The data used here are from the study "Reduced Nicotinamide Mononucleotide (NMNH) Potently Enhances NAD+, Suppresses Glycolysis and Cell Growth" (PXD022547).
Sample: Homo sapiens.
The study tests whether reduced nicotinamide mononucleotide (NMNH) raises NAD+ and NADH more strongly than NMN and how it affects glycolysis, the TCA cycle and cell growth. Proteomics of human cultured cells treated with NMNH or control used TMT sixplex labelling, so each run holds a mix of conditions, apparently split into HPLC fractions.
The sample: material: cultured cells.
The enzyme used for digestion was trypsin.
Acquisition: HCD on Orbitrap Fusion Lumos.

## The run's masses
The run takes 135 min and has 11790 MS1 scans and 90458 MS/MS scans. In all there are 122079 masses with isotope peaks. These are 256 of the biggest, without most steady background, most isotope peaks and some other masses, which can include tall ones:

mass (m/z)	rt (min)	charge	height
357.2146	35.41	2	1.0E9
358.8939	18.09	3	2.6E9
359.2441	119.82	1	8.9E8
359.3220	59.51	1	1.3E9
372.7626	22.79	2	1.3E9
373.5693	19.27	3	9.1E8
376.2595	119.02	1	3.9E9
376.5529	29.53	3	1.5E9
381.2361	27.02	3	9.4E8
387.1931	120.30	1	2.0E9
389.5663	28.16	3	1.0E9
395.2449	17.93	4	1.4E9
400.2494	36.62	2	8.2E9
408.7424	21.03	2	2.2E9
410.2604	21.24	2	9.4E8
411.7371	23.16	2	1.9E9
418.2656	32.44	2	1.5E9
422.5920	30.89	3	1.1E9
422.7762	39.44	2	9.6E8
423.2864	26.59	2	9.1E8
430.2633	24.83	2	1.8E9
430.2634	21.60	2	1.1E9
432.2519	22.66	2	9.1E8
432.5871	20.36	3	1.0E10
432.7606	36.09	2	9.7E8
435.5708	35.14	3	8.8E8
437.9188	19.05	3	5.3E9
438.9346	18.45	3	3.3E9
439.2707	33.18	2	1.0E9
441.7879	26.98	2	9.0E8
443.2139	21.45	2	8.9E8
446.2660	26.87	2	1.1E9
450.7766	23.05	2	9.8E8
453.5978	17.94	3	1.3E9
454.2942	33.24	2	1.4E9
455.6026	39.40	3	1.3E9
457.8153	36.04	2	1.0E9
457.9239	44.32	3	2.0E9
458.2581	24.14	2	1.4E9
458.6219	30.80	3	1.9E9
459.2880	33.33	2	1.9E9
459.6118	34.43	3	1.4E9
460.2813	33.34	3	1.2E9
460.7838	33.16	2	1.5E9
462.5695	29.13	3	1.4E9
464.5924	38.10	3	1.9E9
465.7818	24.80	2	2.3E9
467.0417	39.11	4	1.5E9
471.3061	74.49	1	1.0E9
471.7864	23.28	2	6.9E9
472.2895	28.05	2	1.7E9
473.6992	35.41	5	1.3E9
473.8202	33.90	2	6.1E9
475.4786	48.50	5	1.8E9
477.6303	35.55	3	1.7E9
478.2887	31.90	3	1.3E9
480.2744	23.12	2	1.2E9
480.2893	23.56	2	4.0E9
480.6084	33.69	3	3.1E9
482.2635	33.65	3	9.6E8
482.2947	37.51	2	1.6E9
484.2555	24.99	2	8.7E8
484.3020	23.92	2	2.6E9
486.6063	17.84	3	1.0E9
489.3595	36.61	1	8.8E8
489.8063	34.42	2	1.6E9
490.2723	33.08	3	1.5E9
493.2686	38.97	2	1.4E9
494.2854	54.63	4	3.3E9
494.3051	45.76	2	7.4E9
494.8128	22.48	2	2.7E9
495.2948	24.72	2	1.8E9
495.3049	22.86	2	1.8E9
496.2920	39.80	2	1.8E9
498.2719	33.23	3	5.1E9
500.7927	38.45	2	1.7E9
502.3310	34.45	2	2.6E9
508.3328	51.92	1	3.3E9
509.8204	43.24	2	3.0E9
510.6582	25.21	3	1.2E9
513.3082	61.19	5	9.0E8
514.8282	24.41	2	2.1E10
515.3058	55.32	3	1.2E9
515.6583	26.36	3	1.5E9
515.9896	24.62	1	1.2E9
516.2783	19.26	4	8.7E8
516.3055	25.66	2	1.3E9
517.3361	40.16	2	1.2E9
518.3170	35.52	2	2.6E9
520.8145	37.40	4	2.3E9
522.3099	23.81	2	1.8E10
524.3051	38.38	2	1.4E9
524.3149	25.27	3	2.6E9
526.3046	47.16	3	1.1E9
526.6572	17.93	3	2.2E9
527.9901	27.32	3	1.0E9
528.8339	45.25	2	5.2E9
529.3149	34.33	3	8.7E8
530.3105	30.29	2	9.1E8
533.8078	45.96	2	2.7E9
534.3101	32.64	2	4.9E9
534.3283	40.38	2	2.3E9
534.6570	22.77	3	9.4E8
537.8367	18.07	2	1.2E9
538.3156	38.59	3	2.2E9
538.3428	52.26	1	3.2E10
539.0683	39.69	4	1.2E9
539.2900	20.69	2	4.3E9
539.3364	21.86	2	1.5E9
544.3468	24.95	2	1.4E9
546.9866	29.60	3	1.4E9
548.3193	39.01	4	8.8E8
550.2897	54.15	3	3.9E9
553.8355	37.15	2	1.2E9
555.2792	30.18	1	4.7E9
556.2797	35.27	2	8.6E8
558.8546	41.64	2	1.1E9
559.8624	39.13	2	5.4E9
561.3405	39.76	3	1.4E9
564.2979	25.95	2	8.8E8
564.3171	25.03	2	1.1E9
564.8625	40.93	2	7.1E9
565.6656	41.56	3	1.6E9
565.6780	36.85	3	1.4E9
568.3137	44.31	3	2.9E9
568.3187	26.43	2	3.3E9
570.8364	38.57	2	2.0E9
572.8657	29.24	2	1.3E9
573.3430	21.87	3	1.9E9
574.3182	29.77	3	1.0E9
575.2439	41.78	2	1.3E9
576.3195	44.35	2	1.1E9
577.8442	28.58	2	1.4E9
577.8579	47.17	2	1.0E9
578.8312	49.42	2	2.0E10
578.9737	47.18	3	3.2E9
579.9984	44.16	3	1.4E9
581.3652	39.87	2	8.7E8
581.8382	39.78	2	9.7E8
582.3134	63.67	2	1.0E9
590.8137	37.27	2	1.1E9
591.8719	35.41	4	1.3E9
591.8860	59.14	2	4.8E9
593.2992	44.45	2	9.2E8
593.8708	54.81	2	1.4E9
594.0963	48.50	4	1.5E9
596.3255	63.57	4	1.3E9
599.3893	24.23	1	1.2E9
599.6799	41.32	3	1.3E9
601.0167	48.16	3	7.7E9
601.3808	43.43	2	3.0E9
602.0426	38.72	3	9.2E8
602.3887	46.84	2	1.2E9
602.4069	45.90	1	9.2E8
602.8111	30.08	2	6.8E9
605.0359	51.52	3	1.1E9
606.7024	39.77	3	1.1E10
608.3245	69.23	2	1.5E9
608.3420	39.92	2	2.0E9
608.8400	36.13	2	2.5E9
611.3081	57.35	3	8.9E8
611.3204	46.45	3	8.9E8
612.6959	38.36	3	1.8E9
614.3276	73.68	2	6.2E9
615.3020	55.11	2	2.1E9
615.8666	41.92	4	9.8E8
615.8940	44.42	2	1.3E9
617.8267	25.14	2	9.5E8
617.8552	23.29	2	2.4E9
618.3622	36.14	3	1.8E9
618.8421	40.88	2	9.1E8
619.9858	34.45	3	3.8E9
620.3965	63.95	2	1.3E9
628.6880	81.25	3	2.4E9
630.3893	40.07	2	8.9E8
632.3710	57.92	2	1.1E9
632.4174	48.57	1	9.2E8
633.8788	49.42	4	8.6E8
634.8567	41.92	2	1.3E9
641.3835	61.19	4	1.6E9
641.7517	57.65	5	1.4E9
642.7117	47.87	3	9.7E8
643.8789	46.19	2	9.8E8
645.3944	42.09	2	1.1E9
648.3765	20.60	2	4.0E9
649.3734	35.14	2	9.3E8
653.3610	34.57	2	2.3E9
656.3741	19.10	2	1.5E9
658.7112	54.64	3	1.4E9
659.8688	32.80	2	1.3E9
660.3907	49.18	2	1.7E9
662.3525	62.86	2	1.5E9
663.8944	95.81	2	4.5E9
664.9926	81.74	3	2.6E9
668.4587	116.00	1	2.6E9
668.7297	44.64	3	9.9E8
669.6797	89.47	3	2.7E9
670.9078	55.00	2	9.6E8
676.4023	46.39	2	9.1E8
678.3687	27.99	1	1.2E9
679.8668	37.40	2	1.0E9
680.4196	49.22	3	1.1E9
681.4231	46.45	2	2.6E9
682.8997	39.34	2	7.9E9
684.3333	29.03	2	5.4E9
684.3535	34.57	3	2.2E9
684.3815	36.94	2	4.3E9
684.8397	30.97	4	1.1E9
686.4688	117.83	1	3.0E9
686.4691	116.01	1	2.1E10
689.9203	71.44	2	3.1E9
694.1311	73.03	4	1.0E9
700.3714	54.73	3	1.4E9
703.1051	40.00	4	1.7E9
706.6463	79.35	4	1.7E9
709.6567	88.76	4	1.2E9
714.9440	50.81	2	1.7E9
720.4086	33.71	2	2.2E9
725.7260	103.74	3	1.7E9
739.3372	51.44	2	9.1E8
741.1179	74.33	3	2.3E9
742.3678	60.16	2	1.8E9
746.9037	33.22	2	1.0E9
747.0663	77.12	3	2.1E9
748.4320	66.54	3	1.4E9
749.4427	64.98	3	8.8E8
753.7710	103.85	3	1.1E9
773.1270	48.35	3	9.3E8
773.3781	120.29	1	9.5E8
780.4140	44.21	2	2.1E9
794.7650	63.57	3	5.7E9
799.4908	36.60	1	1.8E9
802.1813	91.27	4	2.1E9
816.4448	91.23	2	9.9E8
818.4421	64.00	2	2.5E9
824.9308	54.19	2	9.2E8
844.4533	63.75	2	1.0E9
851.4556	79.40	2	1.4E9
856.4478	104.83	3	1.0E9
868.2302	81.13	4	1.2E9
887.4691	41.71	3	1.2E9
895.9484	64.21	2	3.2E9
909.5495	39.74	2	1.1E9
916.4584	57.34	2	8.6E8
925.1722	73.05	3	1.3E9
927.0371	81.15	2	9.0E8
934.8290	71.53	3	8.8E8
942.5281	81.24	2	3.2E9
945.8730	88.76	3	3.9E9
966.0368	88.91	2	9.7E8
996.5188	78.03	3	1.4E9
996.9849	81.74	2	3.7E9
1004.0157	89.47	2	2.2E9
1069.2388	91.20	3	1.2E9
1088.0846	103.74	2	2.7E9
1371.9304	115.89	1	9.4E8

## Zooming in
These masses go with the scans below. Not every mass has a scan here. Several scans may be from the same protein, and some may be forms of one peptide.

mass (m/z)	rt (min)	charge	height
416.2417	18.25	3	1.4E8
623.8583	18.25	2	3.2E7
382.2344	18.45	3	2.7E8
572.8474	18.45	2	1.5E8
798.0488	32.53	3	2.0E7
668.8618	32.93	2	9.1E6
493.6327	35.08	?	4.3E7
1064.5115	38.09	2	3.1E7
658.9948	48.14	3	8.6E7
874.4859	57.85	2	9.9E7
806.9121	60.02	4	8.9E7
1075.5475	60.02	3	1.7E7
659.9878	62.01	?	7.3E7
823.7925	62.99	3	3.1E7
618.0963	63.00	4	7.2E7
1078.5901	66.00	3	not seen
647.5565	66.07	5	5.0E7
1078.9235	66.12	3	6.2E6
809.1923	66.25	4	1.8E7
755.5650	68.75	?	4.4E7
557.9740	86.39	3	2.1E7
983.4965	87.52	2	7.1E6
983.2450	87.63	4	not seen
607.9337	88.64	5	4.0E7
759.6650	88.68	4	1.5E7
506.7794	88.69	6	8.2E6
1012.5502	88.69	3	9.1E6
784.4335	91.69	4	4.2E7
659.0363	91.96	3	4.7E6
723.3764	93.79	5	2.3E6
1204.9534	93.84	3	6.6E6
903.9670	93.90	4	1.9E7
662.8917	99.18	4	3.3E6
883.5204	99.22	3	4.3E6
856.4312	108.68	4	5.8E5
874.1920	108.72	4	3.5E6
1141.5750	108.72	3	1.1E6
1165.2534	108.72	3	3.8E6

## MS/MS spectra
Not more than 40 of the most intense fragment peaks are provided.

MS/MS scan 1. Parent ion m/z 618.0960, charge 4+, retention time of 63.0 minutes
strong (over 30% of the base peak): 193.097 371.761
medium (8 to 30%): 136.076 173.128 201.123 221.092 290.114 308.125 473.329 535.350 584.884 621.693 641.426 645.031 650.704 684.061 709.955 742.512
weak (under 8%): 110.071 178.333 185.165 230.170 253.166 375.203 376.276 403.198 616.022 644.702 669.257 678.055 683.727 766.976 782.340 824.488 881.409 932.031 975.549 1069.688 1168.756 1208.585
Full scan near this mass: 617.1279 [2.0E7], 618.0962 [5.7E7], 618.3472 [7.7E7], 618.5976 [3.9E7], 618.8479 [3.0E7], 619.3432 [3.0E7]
Interpretation: GYSLVSGGTDNHLVLVDLRPK[+229.1629]
Certainty: near certain, 99%
Competing matches: nothing close
From: Serine hydroxymethyltransferase, mitochondrial (SHMT2, P34897)
Fragment annotation:
Imm-H: 110.07
Imm-Y: 136.08
int SL-CO: 173.13
a2: 193.10
int SL: 201.12
b2: 221.09
cleaved tag: 230.17
b3-H2O: 290.11
b3: 308.13
y4^2: 371.76
y1: 376.28
b4-H2O: 403.20
y2: 473.33
y7^2: 535.35
y8^2: 584.88
y15^3: 621.69
y9^2: 641.43
y16^3: 650.70
y17^3: 683.73
y17^3 13C: 684.06
y10^2: 709.96
y4: 742.51
y11^2: 766.98
y12^2: 824.49
y15^2: 932.03
y16^2: 975.55
y7: 1069.69
y8: 1168.76

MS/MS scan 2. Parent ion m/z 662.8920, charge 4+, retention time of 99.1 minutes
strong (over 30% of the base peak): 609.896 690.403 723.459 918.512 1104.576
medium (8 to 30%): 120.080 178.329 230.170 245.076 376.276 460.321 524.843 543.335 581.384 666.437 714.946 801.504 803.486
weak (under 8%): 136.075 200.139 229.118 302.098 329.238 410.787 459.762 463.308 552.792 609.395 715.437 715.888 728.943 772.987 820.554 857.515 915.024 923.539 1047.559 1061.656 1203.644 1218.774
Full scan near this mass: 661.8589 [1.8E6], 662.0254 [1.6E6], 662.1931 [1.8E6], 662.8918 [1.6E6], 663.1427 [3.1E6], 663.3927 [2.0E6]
Interpretation: [+229.1629]-VVDFIDEGVNIGLEVK[+229.1629]SK[+229.1629]
Certainty: near certain, 99%
Competing matches: nothing close
From: Serine hydroxymethyltransferase, mitochondrial (SHMT2, P34897)
Fragment annotation:
Imm-F: 120.08
int ID: 229.12
cleaved tag: 230.17
int DE: 245.08
int DEG: 302.10
b1: 329.24
y1: 376.28
y3^2: 410.79
y4^2: 460.32
y2: 463.31
y5^2: 524.84
b3: 543.34
y6^2: 581.38
y7^2: 609.90
y8^2: 666.44
b4: 690.40
y9-NH3^2: 714.95
y9^2: 723.46
y10^2: 772.99
y11^2: 801.50
b5: 803.49
y12-NH3^2: 857.52
y13-NH3^2: 915.02
b6: 918.51
y13^2: 923.54
b7: 1047.56
b8: 1104.58
b9: 1203.64
y7: 1218.77

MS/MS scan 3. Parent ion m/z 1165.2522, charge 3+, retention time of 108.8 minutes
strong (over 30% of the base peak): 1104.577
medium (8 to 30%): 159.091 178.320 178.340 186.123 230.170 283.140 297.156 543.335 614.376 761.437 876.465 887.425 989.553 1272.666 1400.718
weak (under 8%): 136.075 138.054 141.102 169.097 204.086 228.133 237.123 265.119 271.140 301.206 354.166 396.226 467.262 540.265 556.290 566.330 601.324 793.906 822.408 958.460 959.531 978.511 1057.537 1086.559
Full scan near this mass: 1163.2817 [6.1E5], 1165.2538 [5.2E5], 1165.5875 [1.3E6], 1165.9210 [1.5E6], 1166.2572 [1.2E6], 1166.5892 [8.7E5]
Interpretation: [+229.1629]-ALEAFDLDPAQWGVNVQPYSGSPANLAVYTA
Certainty: very likely, 90%
Competing matches: nothing close
From: Serine hydroxymethyltransferase, mitochondrial (SHMT2, P34897)
Fragment annotation:
Imm-Y: 136.08
int PA-CO: 141.10
Imm-W: 159.09
int PA: 169.10
int VQ: 228.13
cleaved tag: 230.17
int YT-CO: 237.12
int YT: 265.12
int GVN: 271.14
int PAN: 283.14
int PAQ: 297.16
b1: 301.21
y3: 354.17
int PANL: 396.23
int PANLA: 467.26
b3: 543.34
int PANLAV: 566.33
b4: 614.38
b5: 761.44
b6: 876.47
b7: 989.55
b8-H2O: 1086.56
b8: 1104.58
b10: 1272.67
b11: 1400.72

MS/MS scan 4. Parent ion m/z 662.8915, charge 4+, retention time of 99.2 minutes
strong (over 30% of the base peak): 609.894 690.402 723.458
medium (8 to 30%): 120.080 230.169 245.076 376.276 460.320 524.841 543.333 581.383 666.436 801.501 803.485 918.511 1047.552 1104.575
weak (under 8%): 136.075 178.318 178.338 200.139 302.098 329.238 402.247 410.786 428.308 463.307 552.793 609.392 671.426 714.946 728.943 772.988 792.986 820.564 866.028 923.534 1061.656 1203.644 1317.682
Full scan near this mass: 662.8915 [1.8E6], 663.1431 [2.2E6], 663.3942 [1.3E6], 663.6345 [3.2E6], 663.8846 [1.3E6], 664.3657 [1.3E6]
Same precursor as scan 2 and at about the same time. Shared peaks include scan 2's y5^2, y6^2, y7^2, y8^2, y9^2, y10^2, y11^2 and y13^2.
Interpretation: [+229.1629]-VVDFIDEGVNIGLEVK[+229.1629]SK[+229.1629]
Certainty: near certain, 99%
Competing matches: nothing close
From: Serine hydroxymethyltransferase, mitochondrial (SHMT2, P34897)
Fragment annotation:
Imm-F: 120.08
cleaved tag: 230.17
int DE: 245.08
int DEG: 302.10
b1: 329.24
y1: 376.28
y3^2: 410.79
b2: 428.31
y4^2: 460.32
y2: 463.31
y5^2: 524.84
b3: 543.33
y6^2: 581.38
y7^2: 609.89
y8^2: 666.44
b4: 690.40
y9-NH3^2: 714.95
y9^2: 723.46
y10^2: 772.99
y11-NH3^2: 792.99
y11^2: 801.50
b5: 803.49
y3: 820.56
y12^2: 866.03
b6: 918.51
y13^2: 923.53
b7: 1047.55
b8: 1104.58
b9: 1203.64
b10: 1317.68

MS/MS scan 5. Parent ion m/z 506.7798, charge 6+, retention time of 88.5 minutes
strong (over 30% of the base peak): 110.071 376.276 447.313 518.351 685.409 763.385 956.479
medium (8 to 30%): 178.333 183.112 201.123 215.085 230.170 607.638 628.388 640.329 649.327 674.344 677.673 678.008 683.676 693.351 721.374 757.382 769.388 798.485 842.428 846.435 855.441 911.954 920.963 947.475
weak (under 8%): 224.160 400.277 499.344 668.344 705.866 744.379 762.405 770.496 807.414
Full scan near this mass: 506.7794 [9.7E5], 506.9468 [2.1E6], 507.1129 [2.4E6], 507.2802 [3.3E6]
Interpretation: EVC[+57.0215]DEVK[+229.1629]AHLLADMAHISGLVAAK[+229.1629]
Certainty: near certain, 99%
Competing matches: nothing close
From: Serine hydroxymethyltransferase, mitochondrial (SHMT2, P34897)
Fragment annotation:
Imm-H: 110.07
a2: 201.12
y2^2: 224.16
cleaved tag: 230.17
y1: 376.28
y2: 447.31
y3: 518.35
b9^2: 649.33
b16^3: 683.68
b10^2: 705.87
b17^3: 721.37
b11^2: 762.41
b19^3: 769.39
y6-NH3: 770.50
b13-H2O^2: 846.44
b13^2: 855.44
b14-H2O^2: 911.95
b14^2: 920.96
b15-H2O^2: 947.48
b15^2: 956.48

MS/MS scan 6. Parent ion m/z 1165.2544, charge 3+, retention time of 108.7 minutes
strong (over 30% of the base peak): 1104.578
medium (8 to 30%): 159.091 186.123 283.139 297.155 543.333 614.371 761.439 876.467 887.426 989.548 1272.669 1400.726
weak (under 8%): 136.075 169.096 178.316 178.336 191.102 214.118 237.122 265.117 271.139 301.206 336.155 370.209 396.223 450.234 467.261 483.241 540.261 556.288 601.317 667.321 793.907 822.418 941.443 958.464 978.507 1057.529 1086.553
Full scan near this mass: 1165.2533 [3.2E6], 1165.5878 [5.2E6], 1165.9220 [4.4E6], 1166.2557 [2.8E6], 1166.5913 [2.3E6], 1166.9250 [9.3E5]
Same precursor as scan 3 and at about the same time. Shared peaks include that scan's b3, b4, b5, b6, b7, b8, b10 and b11.
Interpretation: [+229.1629]-ALEAFDLDPAQWGVNVQPYSGSPANLAVYTA
Certainty: very likely, 90%
Competing matches: nothing close
From: Serine hydroxymethyltransferase, mitochondrial (SHMT2, P34897)
Fragment annotation:
Imm-Y: 136.08
Imm-W: 159.09
int PA: 169.10
int VN-CO: 186.12
y2: 191.10
int VN: 214.12
int YT-CO: 237.12
int YT: 265.12
int GVN: 271.14
int PAN: 283.14
int PAQ: 297.16
b1: 301.21
y3-H2O: 336.16
int GVNV: 370.21
int PANL: 396.22
int PANLA: 467.26
b3: 543.33
b4: 614.37
b5: 761.44
b6: 876.47
b7: 989.55
b8: 1104.58
b10: 1272.67
b11: 1400.73

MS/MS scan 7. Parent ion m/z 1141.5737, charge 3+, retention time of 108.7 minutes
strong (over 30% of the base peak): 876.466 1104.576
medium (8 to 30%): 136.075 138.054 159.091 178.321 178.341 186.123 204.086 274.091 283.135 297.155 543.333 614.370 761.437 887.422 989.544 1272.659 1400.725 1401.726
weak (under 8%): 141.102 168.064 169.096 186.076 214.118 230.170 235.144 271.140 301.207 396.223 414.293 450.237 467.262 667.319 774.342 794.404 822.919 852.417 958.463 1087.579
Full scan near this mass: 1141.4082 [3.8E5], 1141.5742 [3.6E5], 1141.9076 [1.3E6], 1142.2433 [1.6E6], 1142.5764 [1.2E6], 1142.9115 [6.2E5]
Relative to scan 3, the neutral mass is about 71.04 Da lighter. The two peak together, so the shorter may have broken off the longer in the ion source. Recurring here: that scan's b3, b4, b5, b6, b7, b8, b10 and b11.
Interpretation: [+229.1629]-ALEAFDLDPAQWGVNVQPYSGSPANLAVYT
Certainty: very likely, 90%
Competing matches: nothing close
From: Serine hydroxymethyltransferase, mitochondrial (SHMT2, P34897)
Fragment annotation:
Imm-Y: 136.08
int PA-CO: 141.10
Imm-W: 159.09
int PA: 169.10
int VN-CO: 186.12
int VN: 214.12
cleaved tag: 230.17
int GVN: 271.14
int PAQ: 297.16
b1: 301.21
int PANL: 396.22
b2: 414.29
int PANLA: 467.26
b3: 543.33
b4: 614.37
b5: 761.44
b6: 876.47
b7: 989.54
b8: 1104.58
b10: 1272.66
b11: 1400.73
b11 13C: 1401.73

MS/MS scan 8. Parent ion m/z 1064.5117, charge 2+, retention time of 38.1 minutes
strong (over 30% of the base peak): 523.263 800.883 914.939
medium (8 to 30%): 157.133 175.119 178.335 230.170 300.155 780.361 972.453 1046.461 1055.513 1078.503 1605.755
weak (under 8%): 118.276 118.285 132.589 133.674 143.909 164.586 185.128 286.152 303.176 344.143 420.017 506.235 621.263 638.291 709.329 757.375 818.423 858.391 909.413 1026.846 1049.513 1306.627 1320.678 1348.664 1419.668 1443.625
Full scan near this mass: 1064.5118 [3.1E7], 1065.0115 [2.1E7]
Interpretation: ALDLDSSC[+57.0215]K[+229.1629]EAADGYQR
Certainty: near certain, 99%
Competing matches: nothing close
From: Stress-induced-phosphoprotein 1 (STIP1, P31948)
Fragment annotation:
a2: 157.13
y1: 175.12
b2: 185.13
cleaved tag: 230.17
y2-NH3: 286.15
b3: 300.16
y2: 303.18
int DLD: 344.14
y4-NH3: 506.24
y4: 523.26
y5-NH3: 621.26
y5: 638.29
y6: 709.33
y11^2: 757.38
y7: 780.36
y12^2: 800.88
y13^2: 858.39
y8: 909.41
y14^2: 914.94
y15^2: 972.45
prec-H2O^2: 1055.51
b10: 1348.66
b13: 1605.76

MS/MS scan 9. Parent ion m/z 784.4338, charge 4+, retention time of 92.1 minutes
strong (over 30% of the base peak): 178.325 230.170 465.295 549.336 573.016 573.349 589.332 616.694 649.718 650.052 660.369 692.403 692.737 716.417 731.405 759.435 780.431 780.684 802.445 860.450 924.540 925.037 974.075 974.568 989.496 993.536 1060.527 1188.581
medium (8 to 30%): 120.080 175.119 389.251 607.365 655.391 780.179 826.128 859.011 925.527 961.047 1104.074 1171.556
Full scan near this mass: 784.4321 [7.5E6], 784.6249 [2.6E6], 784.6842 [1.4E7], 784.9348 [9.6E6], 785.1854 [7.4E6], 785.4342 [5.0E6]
Interpretation: [+229.1629]-K[+229.1629]NLDVMK[+229.1629]EAMVQAEEAAAEITR
Certainty: near certain, 99%
Competing matches: nothing close
From: Nucleolar protein 56 (NOP56, O00567)
Fragment annotation:
y1: 175.12
cleaved tag: 230.17
y3: 389.25
b4^2: 465.30
b8^3: 549.34
b9^3: 573.02
b9^3 13C: 573.35
y5: 589.33
b10^3: 616.69
b11^3: 649.72
y6: 660.37
b12^3: 692.40
b12^3 13C: 692.74
y7: 731.41
prec-NH3^4: 780.18
prec-NH3^4 13C: 780.43
prec-NH3^4 13C2: 780.68
b9^2: 859.01
y8: 860.45
b10^2: 924.54
b10^2 13C: 925.04
b11^2: 974.08
y9: 989.50
y10: 1060.53
y11-NH3: 1171.56
y11: 1188.58

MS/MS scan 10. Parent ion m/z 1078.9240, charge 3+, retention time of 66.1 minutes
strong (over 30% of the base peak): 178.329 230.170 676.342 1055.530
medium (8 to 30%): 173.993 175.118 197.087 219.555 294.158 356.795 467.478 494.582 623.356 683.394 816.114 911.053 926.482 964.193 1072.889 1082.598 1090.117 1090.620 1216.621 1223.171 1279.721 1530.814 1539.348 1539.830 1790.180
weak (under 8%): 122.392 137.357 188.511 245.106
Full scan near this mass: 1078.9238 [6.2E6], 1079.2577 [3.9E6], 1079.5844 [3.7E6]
Interpretation: [+229.1629]-DK[+229.1629]GEYTLVVK[+229.1629]WGDEHIPGSPYR picked at isotope +1
Certainty: very likely, 90%
Competing matches: nothing close
From: Filamin-A (FLNA, P21333)
Fragment annotation:
y1: 175.12
cleaved tag: 230.17
y6: 676.34
b10^2: 911.05
y8: 926.48
y9: 1055.53
b13^2: 1090.12
b13^2 13C: 1090.62
b15^2: 1223.17
b16^2: 1279.72

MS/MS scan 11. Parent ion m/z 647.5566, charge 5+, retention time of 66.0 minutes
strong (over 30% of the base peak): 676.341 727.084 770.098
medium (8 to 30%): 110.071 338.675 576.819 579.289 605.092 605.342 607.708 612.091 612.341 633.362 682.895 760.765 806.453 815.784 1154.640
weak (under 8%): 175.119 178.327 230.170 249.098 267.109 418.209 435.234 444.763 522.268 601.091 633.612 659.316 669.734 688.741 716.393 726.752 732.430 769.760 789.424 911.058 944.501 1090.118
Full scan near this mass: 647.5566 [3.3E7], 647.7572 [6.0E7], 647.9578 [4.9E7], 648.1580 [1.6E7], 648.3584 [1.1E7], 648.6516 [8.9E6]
Interpretation: [+229.1629]-DK[+229.1629]GEYTLVVK[+229.1629]WGDEHIPGSPYR
Certainty: near certain, 99%
Competing matches: nothing close
From: Filamin-A (FLNA, P21333)
Fragment annotation:
Imm-H: 110.07
y1: 175.12
cleaved tag: 230.17
int EH-H2O: 249.10
int EH: 267.11
y6^2: 338.68
y3-NH3: 418.21
y3: 435.23
b4^2: 444.76
y4: 522.27
b6^2: 576.82
y5: 579.29
b10^3: 607.71
b7^2: 633.36
y6-NH3: 659.32
b11^3: 669.73
y6: 676.34
b8^2: 682.90
b12^3: 688.74
int K[+229.1629]WGD: 716.39
b13^3: 727.08
b9^2: 732.43
b14^3: 770.10
y7: 789.42
b15^3: 815.78
b10^2: 911.06
b13^2: 1090.12
b14^2: 1154.64

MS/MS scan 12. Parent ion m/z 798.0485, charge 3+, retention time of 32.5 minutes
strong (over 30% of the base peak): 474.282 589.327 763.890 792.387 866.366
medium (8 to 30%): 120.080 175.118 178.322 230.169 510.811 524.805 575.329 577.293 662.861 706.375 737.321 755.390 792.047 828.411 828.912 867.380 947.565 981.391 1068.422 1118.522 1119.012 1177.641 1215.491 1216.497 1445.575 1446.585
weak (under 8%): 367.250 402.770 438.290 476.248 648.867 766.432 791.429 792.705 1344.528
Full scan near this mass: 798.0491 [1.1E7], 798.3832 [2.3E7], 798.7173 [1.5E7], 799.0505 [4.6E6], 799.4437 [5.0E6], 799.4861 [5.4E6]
Interpretation: [+229.1629]-K[+229.1629]SSADTEFSDEC[+57.0215]TTAER
Certainty: near certain, 99%
Competing matches: nothing close
From: 3'-5' RNA helicase YTHDC2 (YTHDC2, Q9H6S0)
Fragment annotation:
Imm-F: 120.08
y1: 175.12
cleaved tag: 230.17
b5^2: 474.28
y4: 476.25
b6^2: 524.81
y5: 577.29
b7^2: 589.33
b8^2: 662.86
b9^2: 706.38
y6: 737.32
b10^2: 763.89
prec-H2O^3: 792.05
b11^2: 828.41
b11^2 13C: 828.91
y7: 866.37
b5: 947.57
y8: 981.39
y9: 1068.42
b7: 1177.64
y10: 1215.49
y10 13C: 1216.50
y11: 1344.53
y12: 1445.58
y12 13C: 1446.59

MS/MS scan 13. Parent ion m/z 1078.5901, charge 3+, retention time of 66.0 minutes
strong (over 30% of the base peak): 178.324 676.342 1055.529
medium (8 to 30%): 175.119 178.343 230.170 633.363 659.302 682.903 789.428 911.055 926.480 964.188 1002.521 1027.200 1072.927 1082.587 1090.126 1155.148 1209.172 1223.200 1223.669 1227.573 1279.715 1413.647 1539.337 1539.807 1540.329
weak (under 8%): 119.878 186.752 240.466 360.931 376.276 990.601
Same neutral mass as scan 11, in a different charge state and at about the same time. Recurring here: scan 11's b7^2, b8^2, b10^2, b13^2, y1, y6 and y7.
Interpretation: [+229.1629]-DK[+229.1629]GEYTLVVK[+229.1629]WGDEHIPGSPYR
Certainty: very likely, 90%
Competing matches: nothing close
From: Filamin-A (FLNA, P21333)
Fragment annotation:
y1: 175.12
cleaved tag: 230.17
b7^2: 633.36
y6-NH3: 659.30
y6: 676.34
b8^2: 682.90
y7: 789.43
b10^2: 911.06
y8: 926.48
y9: 1055.53
prec-NH3^3: 1072.93
b13^2: 1090.13
y11: 1227.57
b16^2: 1279.72
y12: 1413.65

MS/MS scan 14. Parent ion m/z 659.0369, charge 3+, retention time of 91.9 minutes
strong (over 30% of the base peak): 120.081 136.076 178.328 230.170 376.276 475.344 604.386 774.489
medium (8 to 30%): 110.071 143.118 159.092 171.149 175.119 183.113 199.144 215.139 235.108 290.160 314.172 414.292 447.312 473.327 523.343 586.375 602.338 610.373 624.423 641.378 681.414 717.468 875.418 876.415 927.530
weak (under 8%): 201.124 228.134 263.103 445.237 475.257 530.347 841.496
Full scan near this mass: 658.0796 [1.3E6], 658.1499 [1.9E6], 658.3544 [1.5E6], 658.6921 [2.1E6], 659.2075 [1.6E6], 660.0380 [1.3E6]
Interpretation: VVDFIDEGVNIGLEVK[+229.1629]
Certainty: near certain, 99%
Competing matches: nothing close
From: Serine hydroxymethyltransferase, mitochondrial (SHMT2, P34897)
Fragment annotation:
Imm-F: 120.08
a2: 171.15
b2: 199.14
int NI: 228.13
cleaved tag: 230.17
int DF-CO: 235.11
int DF: 263.10
b3: 314.17
y1: 376.28
int VDFI: 475.26
y2: 475.34
y3-H2O: 586.38
y3: 604.39
y4: 717.47
y5: 774.49
b8: 875.42
b8 13C: 876.42

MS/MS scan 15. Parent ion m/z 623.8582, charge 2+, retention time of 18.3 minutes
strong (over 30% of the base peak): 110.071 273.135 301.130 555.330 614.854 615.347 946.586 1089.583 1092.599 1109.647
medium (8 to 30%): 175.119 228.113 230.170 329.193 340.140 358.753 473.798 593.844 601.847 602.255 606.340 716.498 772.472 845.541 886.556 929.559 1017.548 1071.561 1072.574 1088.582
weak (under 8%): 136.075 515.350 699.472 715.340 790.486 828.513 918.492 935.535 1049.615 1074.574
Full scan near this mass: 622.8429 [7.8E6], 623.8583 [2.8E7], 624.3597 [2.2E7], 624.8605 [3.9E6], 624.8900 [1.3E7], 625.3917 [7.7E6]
Interpretation: HYTEAIK[+229.1629]R
Certainty: near certain, 99%
Competing matches: nothing close
From: Stress-induced-phosphoprotein 1 (STIP1, P31948)
Fragment annotation:
Imm-H: 110.07
Imm-Y: 136.08
y1: 175.12
cleaved tag: 230.17
a2: 273.14
b2: 301.13
y4^2: 358.75
y6^2: 473.80
y2-NH3: 515.35
y7^2: 555.33
b5: 602.26
prec-H2O^2: 614.85
prec-NH3^2: 615.35
y4-NH3: 699.47
b6: 715.34
y4: 716.50
y5-NH3: 828.51
y5: 845.54
y6-NH3: 929.56
y6: 946.59
y7: 1109.65

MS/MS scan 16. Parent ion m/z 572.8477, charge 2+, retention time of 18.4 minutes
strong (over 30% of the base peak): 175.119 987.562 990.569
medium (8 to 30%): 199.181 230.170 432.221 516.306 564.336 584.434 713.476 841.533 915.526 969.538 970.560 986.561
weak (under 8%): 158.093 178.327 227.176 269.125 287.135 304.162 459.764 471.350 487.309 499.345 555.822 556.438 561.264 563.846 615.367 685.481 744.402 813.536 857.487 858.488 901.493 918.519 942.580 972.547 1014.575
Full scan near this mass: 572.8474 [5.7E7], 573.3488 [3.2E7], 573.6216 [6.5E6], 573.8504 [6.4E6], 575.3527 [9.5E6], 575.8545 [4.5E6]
Interpretation: ILK[+229.1629]EQER
Certainty: near certain, 98%
Competing matches: nothing close
From: Stress-induced-phosphoprotein 1 (STIP1, P31948) (or a close relative)
Fragment annotation:
y1-NH3: 158.09
y1: 175.12
a2: 199.18
b2: 227.18
cleaved tag: 230.17
y2-NH3: 287.14
y2: 304.16
y3: 432.22
y5^2: 459.76
int LK[+229.1629]: 471.35
int K[+229.1629]E: 487.31
y6^2: 516.31
a3: 556.44
y4: 561.26
prec-H2O^2: 563.85
prec-NH3^2: 564.34
b3: 584.43
int K[+229.1629]EQ: 615.37
a4: 685.48
b4: 713.48
a5: 813.54
b5: 841.53
y5-NH3: 901.49
y5: 918.52
y6-NH3: 1014.58

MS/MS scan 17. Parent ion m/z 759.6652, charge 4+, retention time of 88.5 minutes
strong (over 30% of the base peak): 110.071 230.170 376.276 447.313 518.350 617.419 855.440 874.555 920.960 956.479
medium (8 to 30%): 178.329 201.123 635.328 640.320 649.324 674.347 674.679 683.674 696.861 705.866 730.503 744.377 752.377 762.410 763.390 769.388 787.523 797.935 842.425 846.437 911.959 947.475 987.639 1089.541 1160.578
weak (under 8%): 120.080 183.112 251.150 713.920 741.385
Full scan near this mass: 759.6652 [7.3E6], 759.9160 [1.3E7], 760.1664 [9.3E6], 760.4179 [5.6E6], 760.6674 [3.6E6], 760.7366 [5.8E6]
Same neutral mass as scan 5, at another charge and at about the same time. The peaks in common include that scan's b13^2, b14^2, b15^2, b16^3, b19^3, y1, y2 and y3.
Interpretation: EVC[+57.0215]DEVK[+229.1629]AHLLADMAHISGLVAAK[+229.1629]
Certainty: near certain, 99%
Competing matches: nothing close
From: Serine hydroxymethyltransferase, mitochondrial (SHMT2, P34897)
Fragment annotation:
Imm-H: 110.07
a2: 201.12
cleaved tag: 230.17
int HL: 251.15
y1: 376.28
y2: 447.31
y3: 518.35
y4: 617.42
b9-H2O^2: 640.32
b9^2: 649.32
b16^3: 683.67
b10-H2O^2: 696.86
b10^2: 705.87
y5: 730.50
b11^2: 762.41
b19^3: 769.39
y6: 787.52
b13-H2O^2: 846.44
b13^2: 855.44
y7: 874.56
b14-H2O^2: 911.96
b14^2: 920.96
b15-H2O^2: 947.48
b15^2: 956.48
y8: 987.64
b7: 1089.54
b8: 1160.58

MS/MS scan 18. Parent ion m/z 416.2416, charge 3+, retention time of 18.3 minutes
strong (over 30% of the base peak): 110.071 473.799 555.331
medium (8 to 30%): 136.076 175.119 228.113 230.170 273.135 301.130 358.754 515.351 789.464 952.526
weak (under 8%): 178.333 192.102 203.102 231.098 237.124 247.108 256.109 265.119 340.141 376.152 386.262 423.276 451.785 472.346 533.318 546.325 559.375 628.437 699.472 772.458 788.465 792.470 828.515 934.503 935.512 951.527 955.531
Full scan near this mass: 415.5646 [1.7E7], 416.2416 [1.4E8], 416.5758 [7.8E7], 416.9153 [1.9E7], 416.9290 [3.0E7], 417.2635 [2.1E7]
Same neutral mass as scan 15, in a different charge state and at about the same time. Recurring here: scan 15's b2, y1, y4^2, y6^2 and y7^2.
Interpretation: HYTEAIK[+229.1629]R
Certainty: near certain, 99%
Competing matches: nothing close
From: Stress-induced-phosphoprotein 1 (STIP1, P31948)
Fragment annotation:
Imm-H: 110.07
Imm-Y: 136.08
y1: 175.12
int TE-CO: 203.10
cleaved tag: 230.17
int TE: 231.10
int YT-CO: 237.12
int YT-H2O: 247.11
int YT: 265.12
a2: 273.14
b2: 301.13
y4^2: 358.75
y5^2: 423.28
y6^2: 473.80
y2-NH3: 515.35
y7-H2O^2: 546.33
y7^2: 555.33
y3-NH3: 628.44
y4-NH3: 699.47
y5-NH3: 828.52

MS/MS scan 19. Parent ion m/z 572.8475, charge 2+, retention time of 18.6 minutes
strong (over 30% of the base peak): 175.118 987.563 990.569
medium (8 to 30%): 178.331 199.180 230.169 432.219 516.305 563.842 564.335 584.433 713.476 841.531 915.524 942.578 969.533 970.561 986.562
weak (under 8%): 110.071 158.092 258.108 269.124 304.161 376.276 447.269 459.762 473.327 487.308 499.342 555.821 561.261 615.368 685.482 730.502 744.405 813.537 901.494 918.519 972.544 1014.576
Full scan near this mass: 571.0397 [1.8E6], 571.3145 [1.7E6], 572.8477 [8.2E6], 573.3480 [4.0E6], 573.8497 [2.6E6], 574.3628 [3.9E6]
The same precursor as scan 16 and at about the same time. Recurring here: scan 16's b5, y1, y2, y3, y4, y5, y5^2 and y6^2.
Interpretation: ILK[+229.1629]EQER
Certainty: near certain, 98%
Competing matches: nothing close
From: Stress-induced-phosphoprotein 1 (STIP1, P31948) (or a close relative)
Fragment annotation:
y1-NH3: 158.09
y1: 175.12
a2: 199.18
cleaved tag: 230.17
y2: 304.16
y3: 432.22
y5^2: 459.76
y6^2: 516.31
y4: 561.26
prec-H2O^2: 563.84
prec-NH3^2: 564.34
b3: 584.43
int K[+229.1629]EQ: 615.37
a4: 685.48
b4: 713.48
int K[+229.1629]EQE: 744.41
a5: 813.54
b5: 841.53
y5-NH3: 901.49
y5: 918.52
y6-NH3: 1014.58

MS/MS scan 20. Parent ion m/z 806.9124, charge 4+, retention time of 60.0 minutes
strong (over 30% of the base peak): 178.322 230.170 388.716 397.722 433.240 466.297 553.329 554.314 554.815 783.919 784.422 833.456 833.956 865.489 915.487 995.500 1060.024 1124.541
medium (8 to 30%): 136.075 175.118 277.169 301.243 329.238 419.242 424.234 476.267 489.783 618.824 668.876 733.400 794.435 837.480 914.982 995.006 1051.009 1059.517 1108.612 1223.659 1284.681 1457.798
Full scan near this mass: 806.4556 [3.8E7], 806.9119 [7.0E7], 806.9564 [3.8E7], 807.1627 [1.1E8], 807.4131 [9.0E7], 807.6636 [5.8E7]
Interpretation: [+229.1629]-VHSPSGALEEC[+57.0215]YVTEIDQDK[+229.1629]YAVR
Certainty: near certain, 99%
Competing matches: nothing close
From: Filamin-A (FLNA, P21333)
Fragment annotation:
Imm-Y: 136.08
y1: 175.12
cleaved tag: 230.17
b3^2: 277.17
a1: 301.24
b1: 329.24
b6-H2O^2: 388.72
b6^2: 397.72
b7-H2O^2: 424.23
b7^2: 433.24
b2: 466.30
b8^2: 489.78
b3: 553.33
y7^2: 554.82
b10^2: 618.82
y9^2: 668.88
y10^2: 733.40
y11^2: 783.92
y11^2 13C: 784.42
b6: 794.44
y12^2: 833.46
y12^2 13C: 833.96
y13^2: 914.98
y13^2 13C: 915.49
y14^2: 995.01
y14^2 13C: 995.50
y15-NH3^2: 1051.01
y15^2: 1059.52
y15^2 13C: 1060.02
y8: 1223.66

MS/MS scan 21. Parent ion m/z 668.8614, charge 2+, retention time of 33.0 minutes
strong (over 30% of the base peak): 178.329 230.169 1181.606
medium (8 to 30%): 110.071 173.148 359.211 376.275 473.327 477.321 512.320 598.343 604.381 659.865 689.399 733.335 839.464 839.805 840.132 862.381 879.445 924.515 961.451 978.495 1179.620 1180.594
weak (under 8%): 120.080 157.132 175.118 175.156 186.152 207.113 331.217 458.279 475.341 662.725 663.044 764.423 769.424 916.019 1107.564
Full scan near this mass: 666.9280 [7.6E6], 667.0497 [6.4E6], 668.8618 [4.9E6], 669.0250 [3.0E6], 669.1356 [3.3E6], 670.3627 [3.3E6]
Interpretation: [+229.1629]-EVC[+57.0215]DEVK[+229.1629]
Certainty: near certain, 98%
Competing matches: nothing close
From: Serine hydroxymethyltransferase, mitochondrial (SHMT2, P34897)
Fragment annotation:
cleaved tag: 230.17
a1: 331.22
b1: 359.21
y1: 376.28
b2: 458.28
y2: 475.34
y3: 604.38
prec-H2O^2: 659.87
b4: 733.34
b5: 862.38
y5: 879.45
b6: 961.45
y6: 978.50

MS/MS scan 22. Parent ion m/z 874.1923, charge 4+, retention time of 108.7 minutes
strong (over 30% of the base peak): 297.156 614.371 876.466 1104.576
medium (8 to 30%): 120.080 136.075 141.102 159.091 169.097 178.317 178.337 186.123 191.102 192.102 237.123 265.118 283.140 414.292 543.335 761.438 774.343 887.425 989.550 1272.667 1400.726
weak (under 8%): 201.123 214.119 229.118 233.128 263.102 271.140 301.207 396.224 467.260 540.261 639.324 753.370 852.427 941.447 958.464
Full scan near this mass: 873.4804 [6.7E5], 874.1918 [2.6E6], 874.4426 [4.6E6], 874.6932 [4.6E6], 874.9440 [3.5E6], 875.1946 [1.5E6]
Same neutral mass as scan 6, at another charge and at about the same time. The peaks in common include that scan's b4, b5, b6, b7, b8, b10, b11 and y2.
Interpretation: [+229.1629]-ALEAFDLDPAQWGVNVQPYSGSPANLAVYTA
Certainty: very likely, 90%
Competing matches: nothing close
From: Serine hydroxymethyltransferase, mitochondrial (SHMT2, P34897)
Fragment annotation:
Imm-F: 120.08
Imm-Y: 136.08
int PA-CO: 141.10
Imm-W: 159.09
int PA: 169.10
int VN-CO: 186.12
y2: 191.10
int DL-CO: 201.12
int VN: 214.12
int DL: 229.12
int YT-CO: 237.12
int FD: 263.10
int YT: 265.12
int GVN: 271.14
int PAN: 283.14
int PAQ: 297.16
b1: 301.21
int PANL: 396.22
b2: 414.29
int PANLA: 467.26
b3: 543.34
b4: 614.37
int PAQWGV: 639.32
b5: 761.44
b6: 876.47
b7: 989.55
b8: 1104.58
b10: 1272.67
b11: 1400.73

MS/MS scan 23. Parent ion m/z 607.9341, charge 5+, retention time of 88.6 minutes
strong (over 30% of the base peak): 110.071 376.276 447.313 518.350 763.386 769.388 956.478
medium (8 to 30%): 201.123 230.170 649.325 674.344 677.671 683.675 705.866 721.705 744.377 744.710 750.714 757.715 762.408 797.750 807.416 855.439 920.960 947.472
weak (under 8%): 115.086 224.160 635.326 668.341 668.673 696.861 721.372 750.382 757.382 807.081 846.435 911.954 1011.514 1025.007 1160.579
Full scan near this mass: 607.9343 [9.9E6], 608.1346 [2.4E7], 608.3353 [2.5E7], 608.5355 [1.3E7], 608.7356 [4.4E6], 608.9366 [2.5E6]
Same neutral mass as scan 5, at another charge and at about the same time. Shared peaks include that scan's b15^2, b16^3, b17^3, b19^3, y1, y2, y2^2 and y3.
Interpretation: EVC[+57.0215]DEVK[+229.1629]AHLLADMAHISGLVAAK[+229.1629]
Certainty: near certain, 99%
Competing matches: nothing close
From: Serine hydroxymethyltransferase, mitochondrial (SHMT2, P34897)
Fragment annotation:
Imm-H: 110.07
a2: 201.12
y2^2: 224.16
cleaved tag: 230.17
y1: 376.28
y2: 447.31
y3: 518.35
b9^2: 649.33
b16^3: 683.68
b10-H2O^2: 696.86
b10^2: 705.87
b17^3: 721.37
b17^3 13C: 721.71
b18^3: 750.38
b18^3 13C: 750.71
b11^2: 762.41
b19^3: 769.39
b20^3: 807.08
b20^3 13C: 807.42
b13-H2O^2: 846.44
b13^2: 855.44
b14-H2O^2: 911.95
b14^2: 920.96
b15-H2O^2: 947.47
b15^2: 956.48
b16^2: 1025.01
b8: 1160.58

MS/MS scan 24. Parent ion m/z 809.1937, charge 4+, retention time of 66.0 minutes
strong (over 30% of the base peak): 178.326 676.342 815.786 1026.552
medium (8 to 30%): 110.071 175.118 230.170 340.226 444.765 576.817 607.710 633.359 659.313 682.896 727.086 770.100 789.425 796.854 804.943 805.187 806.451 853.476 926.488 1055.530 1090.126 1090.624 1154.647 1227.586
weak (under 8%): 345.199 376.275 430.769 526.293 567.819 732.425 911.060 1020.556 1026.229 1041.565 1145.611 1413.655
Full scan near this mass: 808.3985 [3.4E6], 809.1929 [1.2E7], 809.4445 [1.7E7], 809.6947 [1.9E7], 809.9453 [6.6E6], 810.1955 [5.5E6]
The same neutral mass as scan 11, at another charge and at about the same time. Shared peaks include that scan's b13^2, b13^3, b14^2, b14^3, b15^3, y1, y6 and y7.
Interpretation: [+229.1629]-DK[+229.1629]GEYTLVVK[+229.1629]WGDEHIPGSPYR
Certainty: near certain, 99%
Competing matches: nothing close
From: Filamin-A (FLNA, P21333)
Fragment annotation:
Imm-H: 110.07
y1: 175.12
cleaved tag: 230.17
b1: 345.20
b4^2: 444.77
b5^2: 526.29
b6-H2O^2: 567.82
b6^2: 576.82
b10^3: 607.71
b7^2: 633.36
y6-NH3: 659.31
y6: 676.34
b8^2: 682.90
b13^3: 727.09
b9^2: 732.43
b14^3: 770.10
y7: 789.43
prec-NH3^4: 804.94
prec-NH3^4 13C: 805.19
b15^3: 815.79
b16^3: 853.48
b10^2: 911.06
y8: 926.49
b21^3: 1020.56
y16^2: 1041.57
y9: 1055.53
b13^2: 1090.13
b13^2 13C: 1090.62
b14^2: 1154.65
y11: 1227.59
y12: 1413.66

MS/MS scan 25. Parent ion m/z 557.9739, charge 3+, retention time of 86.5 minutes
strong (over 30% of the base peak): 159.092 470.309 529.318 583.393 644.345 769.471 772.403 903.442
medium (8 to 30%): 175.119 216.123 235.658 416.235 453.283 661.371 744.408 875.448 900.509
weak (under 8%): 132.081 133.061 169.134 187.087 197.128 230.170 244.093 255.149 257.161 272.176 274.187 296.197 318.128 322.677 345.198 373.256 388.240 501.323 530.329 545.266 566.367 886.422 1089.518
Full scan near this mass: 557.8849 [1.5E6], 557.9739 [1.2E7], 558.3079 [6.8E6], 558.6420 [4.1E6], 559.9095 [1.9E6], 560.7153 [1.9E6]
Interpretation: not identified

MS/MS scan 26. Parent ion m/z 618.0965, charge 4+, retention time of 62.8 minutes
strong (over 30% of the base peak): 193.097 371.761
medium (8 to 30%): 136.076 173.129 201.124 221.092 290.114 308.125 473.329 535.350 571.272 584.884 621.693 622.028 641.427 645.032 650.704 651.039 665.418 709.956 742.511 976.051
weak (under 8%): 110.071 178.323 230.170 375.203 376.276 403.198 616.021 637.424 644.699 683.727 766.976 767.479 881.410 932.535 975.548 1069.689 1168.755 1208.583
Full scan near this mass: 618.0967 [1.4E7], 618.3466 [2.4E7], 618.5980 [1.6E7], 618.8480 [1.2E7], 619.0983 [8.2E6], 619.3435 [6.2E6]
Same precursor as scan 1 and at about the same time. Shared peaks include scan 1's y8^2, y9^2, y10^2, y11^2, y15^3, y16^2, y16^3 and y17^3.
Interpretation: GYSLVSGGTDNHLVLVDLRPK[+229.1629]
Certainty: near certain, 99%
Competing matches: nothing close
From: Serine hydroxymethyltransferase, mitochondrial (SHMT2, P34897)
Fragment annotation:
Imm-H: 110.07
Imm-Y: 136.08
int SL-CO: 173.13
a2: 193.10
int SL: 201.12
b2: 221.09
cleaved tag: 230.17
b3-H2O: 290.11
b3: 308.13
y4^2: 371.76
y1: 376.28
b4-H2O: 403.20
y2: 473.33
y7^2: 535.35
y8^2: 584.88
y15^3: 621.69
y15^3 13C: 622.03
y9^2: 641.43
y16^3: 650.70
y16^3 13C: 651.04
y17^3: 683.73
y10^2: 709.96
y4: 742.51
y11^2: 766.98
y11^2 13C: 767.48
y16^2: 975.55
y16^2 13C: 976.05
y7: 1069.69
y8: 1168.76

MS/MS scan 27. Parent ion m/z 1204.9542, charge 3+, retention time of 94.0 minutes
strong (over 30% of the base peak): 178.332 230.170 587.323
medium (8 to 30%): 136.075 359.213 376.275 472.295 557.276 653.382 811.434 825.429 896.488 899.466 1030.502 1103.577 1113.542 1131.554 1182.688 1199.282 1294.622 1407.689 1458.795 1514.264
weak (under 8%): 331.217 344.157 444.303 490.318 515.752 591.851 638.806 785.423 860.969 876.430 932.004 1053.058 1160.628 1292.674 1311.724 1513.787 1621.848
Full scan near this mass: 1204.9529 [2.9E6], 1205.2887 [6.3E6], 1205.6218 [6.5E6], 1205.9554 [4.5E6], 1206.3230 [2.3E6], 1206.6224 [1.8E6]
Interpretation: [+229.1629]-ELDPTNMTYITNQAAVYFEK[+229.1629]GDYNK[+229.1629]
Certainty: near certain, 99%
Competing matches: nothing close
From: Stress-induced-phosphoprotein 1 (STIP1, P31948)
Fragment annotation:
Imm-Y: 136.08
cleaved tag: 230.17
a1: 331.22
int TNQ: 344.16
b1: 359.21
y1: 376.28
a2: 444.30
b2: 472.30
y2: 490.32
b3: 587.32
y6^2: 591.85
y3: 653.38
b5: 785.42
y9^2: 811.43
y5: 825.43
y10^2: 860.97
y11^2: 896.49
b6: 899.47
y12^2: 932.00
b7: 1030.50
y14^2: 1053.06
y15^2: 1103.58
b8-H2O: 1113.54
b8: 1131.55
y6: 1182.69
prec-NH3^3: 1199.28
b9: 1294.62
y7: 1311.72
b10: 1407.69
y8: 1458.80
y9: 1621.85

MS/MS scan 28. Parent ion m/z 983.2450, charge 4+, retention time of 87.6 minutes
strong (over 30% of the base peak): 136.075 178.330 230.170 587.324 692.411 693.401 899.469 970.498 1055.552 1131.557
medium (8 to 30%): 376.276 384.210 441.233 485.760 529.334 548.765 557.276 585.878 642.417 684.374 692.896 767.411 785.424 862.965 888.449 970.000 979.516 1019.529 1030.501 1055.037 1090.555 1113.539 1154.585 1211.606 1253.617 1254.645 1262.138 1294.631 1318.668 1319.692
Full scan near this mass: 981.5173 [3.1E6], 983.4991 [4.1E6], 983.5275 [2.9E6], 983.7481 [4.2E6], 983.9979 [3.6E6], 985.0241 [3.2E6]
Relative to scan 27, this peptide measures about 317.11 Da heavier. The peaks in common include that scan's b3, b5, b6, b7, b8 and b9. Shifted by that mass, divided by the ion's charge: scan 27's y3 to 970.50 (y5 here), y9^2 to 970.00 (y11^2 here), y10^2 to 1019.53 (y12^2 here), y11^2 to 1055.04 (y13^2 here), y12^2 to 1090.56 (y14^2 here).
Interpretation: [+229.1629]-ELDPTNMTYITNQAAVYFEK[+229.1629]GDYN[+0.9840]K[+229.1629]C[+57.0215]R
Certainty: near certain, 98%
Competing matches: nothing close
From: Stress-induced-phosphoprotein 1 (STIP1, P31948)
Fragment annotation:
Imm-Y: 136.08
cleaved tag: 230.17
y5^2: 485.76
b3: 587.32
b4: 684.37
y3: 692.41
b5-H2O: 767.41
b5: 785.42
y10^2: 888.45
b6: 899.47
y11^2: 970.00
y5: 970.50
y12^2: 1019.53
b7: 1030.50
y13^2: 1055.04
y14^2: 1090.56
b8-H2O: 1113.54
b8: 1131.56
y15^2: 1154.59
y16^2: 1211.61
y17-NH3^2: 1253.62
y17^2: 1262.14
b9: 1294.63
y18^2: 1318.67

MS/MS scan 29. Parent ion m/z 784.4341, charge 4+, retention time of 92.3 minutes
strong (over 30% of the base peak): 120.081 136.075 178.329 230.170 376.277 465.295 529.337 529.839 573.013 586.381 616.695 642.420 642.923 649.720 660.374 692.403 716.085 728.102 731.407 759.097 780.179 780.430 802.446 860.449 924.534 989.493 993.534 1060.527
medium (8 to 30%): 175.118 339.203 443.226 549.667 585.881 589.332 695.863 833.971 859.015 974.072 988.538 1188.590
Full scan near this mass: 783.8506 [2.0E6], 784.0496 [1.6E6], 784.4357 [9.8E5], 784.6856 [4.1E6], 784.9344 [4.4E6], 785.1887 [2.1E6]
The same precursor as scan 9 and at about the same time. The peaks in common include scan 9's y1, y5, y6, y7, y8, y9, y10 and y11.
Interpretation: [+229.1629]-K[+229.1629]NLDVMK[+229.1629]EAMVQAEEAAAEITR
Certainty: near certain, 99%
Competing matches: nothing close
From: Nucleolar protein 56 (NOP56, O00567)
Fragment annotation:
y1: 175.12
cleaved tag: 230.17
b4^2: 465.30
b9^3: 573.01
y5: 589.33
b10^3: 616.70
b11^3: 649.72
y6: 660.37
b12^3: 692.40
b13^3: 716.09
y7: 731.41
b14^3: 759.10
prec-NH3^4: 780.18
prec-NH3^4 13C: 780.43
b9^2: 859.02
y8: 860.45
b10^2: 924.53
b11^2: 974.07
y9: 989.49
y10: 1060.53
y11: 1188.59

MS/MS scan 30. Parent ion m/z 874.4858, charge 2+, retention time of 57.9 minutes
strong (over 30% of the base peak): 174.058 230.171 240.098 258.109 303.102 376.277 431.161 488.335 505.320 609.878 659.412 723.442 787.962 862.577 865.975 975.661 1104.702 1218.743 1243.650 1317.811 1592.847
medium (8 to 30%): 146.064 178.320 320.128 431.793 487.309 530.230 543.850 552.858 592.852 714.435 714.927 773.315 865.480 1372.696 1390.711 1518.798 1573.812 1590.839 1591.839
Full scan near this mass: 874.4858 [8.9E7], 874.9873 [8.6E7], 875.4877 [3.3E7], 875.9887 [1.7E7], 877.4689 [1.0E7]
Interpretation: [+42.0106]-MEQVNELK[+229.1629]EK[+229.1629]
Certainty: near certain, 99%
Competing matches: nothing close
From: Stress-induced-phosphoprotein 1 (STIP1, P31948)
Fragment annotation:
a1: 146.06
b1: 174.06
cleaved tag: 230.17
int EQ-H2O: 240.10
int EQ: 258.11
b2: 303.10
y1: 376.28
b3: 431.16
y2-H2O: 487.31
y2: 505.32
b4: 530.23
y5-H2O^2: 543.85
y5^2: 552.86
y6^2: 609.88
y7^2: 659.41
y8-H2O^2: 714.44
y8-NH3^2: 714.93
y8^2: 723.44
b6: 773.32
y9^2: 787.96
y3: 862.58
prec-H2O^2: 865.48
prec-NH3^2: 865.98
y4: 975.66
y5: 1104.70
y6: 1218.74
b8: 1243.65
y7: 1317.81
b9: 1372.70

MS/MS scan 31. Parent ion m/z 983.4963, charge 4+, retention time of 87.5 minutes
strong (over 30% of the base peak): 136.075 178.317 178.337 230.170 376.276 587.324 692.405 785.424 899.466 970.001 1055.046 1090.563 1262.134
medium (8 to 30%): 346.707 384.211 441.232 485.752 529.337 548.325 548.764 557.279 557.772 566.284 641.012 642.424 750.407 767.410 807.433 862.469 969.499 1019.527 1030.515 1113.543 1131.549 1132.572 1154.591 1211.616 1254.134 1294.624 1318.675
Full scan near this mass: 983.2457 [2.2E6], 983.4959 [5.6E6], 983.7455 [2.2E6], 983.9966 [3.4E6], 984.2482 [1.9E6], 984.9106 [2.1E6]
Interpretation: [+229.1629]-ELDPTNMTYITNQAAVYFEK[+229.1629]GDYN[+0.9840]K[+229.1629]C[+57.0215]R picked at isotope +1
Certainty: very likely, 90%
Competing matches: nothing close
From: Stress-induced-phosphoprotein 1 (STIP1, P31948)
Fragment annotation:
Imm-Y: 136.08
cleaved tag: 230.17
y3^2: 346.71
y5^2: 485.75
b3: 587.32
y3: 692.41
y8^2: 750.41
b5-H2O: 767.41
b5: 785.42
y4: 807.43
b6: 899.47
y11^2: 970.00
y12^2: 1019.53
b7: 1030.52
y13^2: 1055.05
y14^2: 1090.56
b8-H2O: 1113.54
b8: 1131.55
y15^2: 1154.59
y16^2: 1211.62
y17^2: 1262.13
b9: 1294.62
y18^2: 1318.68

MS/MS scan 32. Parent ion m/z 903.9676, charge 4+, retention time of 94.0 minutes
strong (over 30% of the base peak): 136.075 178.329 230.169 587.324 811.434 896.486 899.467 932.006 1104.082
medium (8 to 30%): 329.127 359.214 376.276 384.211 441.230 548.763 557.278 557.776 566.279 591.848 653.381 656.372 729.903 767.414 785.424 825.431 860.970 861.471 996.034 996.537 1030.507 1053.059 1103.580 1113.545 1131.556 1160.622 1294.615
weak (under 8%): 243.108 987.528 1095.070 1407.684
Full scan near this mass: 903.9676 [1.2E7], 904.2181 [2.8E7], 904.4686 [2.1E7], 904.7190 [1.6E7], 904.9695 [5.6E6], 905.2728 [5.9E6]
Same neutral mass as scan 27, at another charge and at about the same time. Recurring here: that scan's y5, y6^2, y9^2, y10^2, y11^2, y12^2, y14^2 and y15^2.
Interpretation: [+229.1629]-ELDPTNMTYITNQAAVYFEK[+229.1629]GDYNK[+229.1629]
Certainty: near certain, 99%
Competing matches: nothing close
From: Stress-induced-phosphoprotein 1 (STIP1, P31948)
Fragment annotation:
Imm-Y: 136.08
cleaved tag: 230.17
int NQ: 243.11
b1: 359.21
y1: 376.28
b3: 587.32
y6^2: 591.85
y3: 653.38
y7^2: 656.37
y8^2: 729.90
b5-H2O: 767.41
b5: 785.42
y9^2: 811.43
y5: 825.43
y10^2: 860.97
y10^2 13C: 861.47
y11^2: 896.49
b6: 899.47
y12^2: 932.01
y13-NH3^2: 987.53
y13^2: 996.03
y13^2 13C: 996.54
b7: 1030.51
y14^2: 1053.06
y15-NH3^2: 1095.07
y15^2: 1103.58
y15^2 13C: 1104.08
b8-H2O: 1113.55
b8: 1131.56
b9: 1294.62

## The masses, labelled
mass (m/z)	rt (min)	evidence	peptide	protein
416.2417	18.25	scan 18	HYTEAIK[+229.1629]R	STIP1
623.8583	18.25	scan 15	HYTEAIK[+229.1629]R	STIP1
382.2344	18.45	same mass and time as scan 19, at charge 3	ILK[+229.1629]EQER	STIP1 (or a close relative)
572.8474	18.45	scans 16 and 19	ILK[+229.1629]EQER	STIP1 (or a close relative)
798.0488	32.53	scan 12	[+229.1629]-K[+229.1629]SSADTEFSDEC[+57.0215]TTAER	YTHDC2
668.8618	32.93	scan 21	[+229.1629]-EVC[+57.0215]DEVK[+229.1629]	SHMT2
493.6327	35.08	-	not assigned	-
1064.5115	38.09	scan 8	ALDLDSSC[+57.0215]K[+229.1629]EAADGYQR	STIP1
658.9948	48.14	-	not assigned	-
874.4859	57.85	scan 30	[+42.0106]-MEQVNELK[+229.1629]EK[+229.1629]	STIP1
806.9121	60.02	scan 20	[+229.1629]-VHSPSGALEEC[+57.0215]YVTEIDQDK[+229.1629]YAVR	FLNA
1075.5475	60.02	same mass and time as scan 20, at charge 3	[+229.1629]-VHSPSGALEEC[+57.0215]YVTEIDQDK[+229.1629]YAVR	FLNA
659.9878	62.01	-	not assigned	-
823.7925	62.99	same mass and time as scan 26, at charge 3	GYSLVSGGTDNHLVLVDLRPK[+229.1629]	SHMT2
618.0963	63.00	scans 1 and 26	GYSLVSGGTDNHLVLVDLRPK[+229.1629]	SHMT2
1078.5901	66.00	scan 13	[+229.1629]-DK[+229.1629]GEYTLVVK[+229.1629]WGDEHIPGSPYR	FLNA
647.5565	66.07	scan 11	[+229.1629]-DK[+229.1629]GEYTLVVK[+229.1629]WGDEHIPGSPYR	FLNA
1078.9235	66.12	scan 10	[+229.1629]-DK[+229.1629]GEYTLVVK[+229.1629]WGDEHIPGSPYR picked at isotope +1	FLNA
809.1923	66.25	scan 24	[+229.1629]-DK[+229.1629]GEYTLVVK[+229.1629]WGDEHIPGSPYR	FLNA
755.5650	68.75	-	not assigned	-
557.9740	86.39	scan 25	not assigned	-
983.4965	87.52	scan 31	[+229.1629]-ELDPTNMTYITNQAAVYFEK[+229.1629]GDYN[+0.9840]K[+229.1629]C[+57.0215]R picked at isotope +1	STIP1
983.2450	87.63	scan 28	[+229.1629]-ELDPTNMTYITNQAAVYFEK[+229.1629]GDYN[+0.9840]K[+229.1629]C[+57.0215]R	STIP1
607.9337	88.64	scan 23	EVC[+57.0215]DEVK[+229.1629]AHLLADMAHISGLVAAK[+229.1629]	SHMT2
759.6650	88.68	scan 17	EVC[+57.0215]DEVK[+229.1629]AHLLADMAHISGLVAAK[+229.1629]	SHMT2
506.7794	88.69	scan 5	EVC[+57.0215]DEVK[+229.1629]AHLLADMAHISGLVAAK[+229.1629]	SHMT2
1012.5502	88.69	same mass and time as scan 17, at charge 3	EVC[+57.0215]DEVK[+229.1629]AHLLADMAHISGLVAAK[+229.1629]	SHMT2
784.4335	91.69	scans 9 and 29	[+229.1629]-K[+229.1629]NLDVMK[+229.1629]EAMVQAEEAAAEITR	NOP56
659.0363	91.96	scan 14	VVDFIDEGVNIGLEVK[+229.1629]	SHMT2
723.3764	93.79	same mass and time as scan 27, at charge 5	[+229.1629]-ELDPTNMTYITNQAAVYFEK[+229.1629]GDYNK[+229.1629]	STIP1
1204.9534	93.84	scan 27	[+229.1629]-ELDPTNMTYITNQAAVYFEK[+229.1629]GDYNK[+229.1629]	STIP1
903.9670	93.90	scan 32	[+229.1629]-ELDPTNMTYITNQAAVYFEK[+229.1629]GDYNK[+229.1629]	STIP1
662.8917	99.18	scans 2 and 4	[+229.1629]-VVDFIDEGVNIGLEVK[+229.1629]SK[+229.1629]	SHMT2
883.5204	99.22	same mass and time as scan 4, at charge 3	[+229.1629]-VVDFIDEGVNIGLEVK[+229.1629]SK[+229.1629]	SHMT2
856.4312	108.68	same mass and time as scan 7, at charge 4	[+229.1629]-ALEAFDLDPAQWGVNVQPYSGSPANLAVYT	SHMT2
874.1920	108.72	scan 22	[+229.1629]-ALEAFDLDPAQWGVNVQPYSGSPANLAVYTA	SHMT2
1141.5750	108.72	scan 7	[+229.1629]-ALEAFDLDPAQWGVNVQPYSGSPANLAVYT	SHMT2
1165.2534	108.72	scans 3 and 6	[+229.1629]-ALEAFDLDPAQWGVNVQPYSGSPANLAVYTA	SHMT2

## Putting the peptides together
- Scans 1, 2, 3, 4, 5, 6, 7, 14, 17, 21, 22, 23 and 26: 7 peptides of Serine hydroxymethyltransferase, mitochondrial (SHMT2, P34897). These scans cover residues 123-153, 239-262, 369-389 and 444-461 of its 504 residues.
- Scans 8, 15, 16, 18, 19, 27, 28, 30, 31 and 32: 6 peptides of Stress-induced-phosphoprotein 1 (STIP1, P31948). These scans cover residues 1-10, 253-279, 345-351, 382-389 and 454-470 of its 543 residues. 1 of the peptides could also come from a close relative.
- Scans 10, 11, 13, 20 and 24: 2 peptides of Filamin-A (FLNA, P21333). These scans cover residues 2368-2391 and 2622-2643 of its 2647 residues.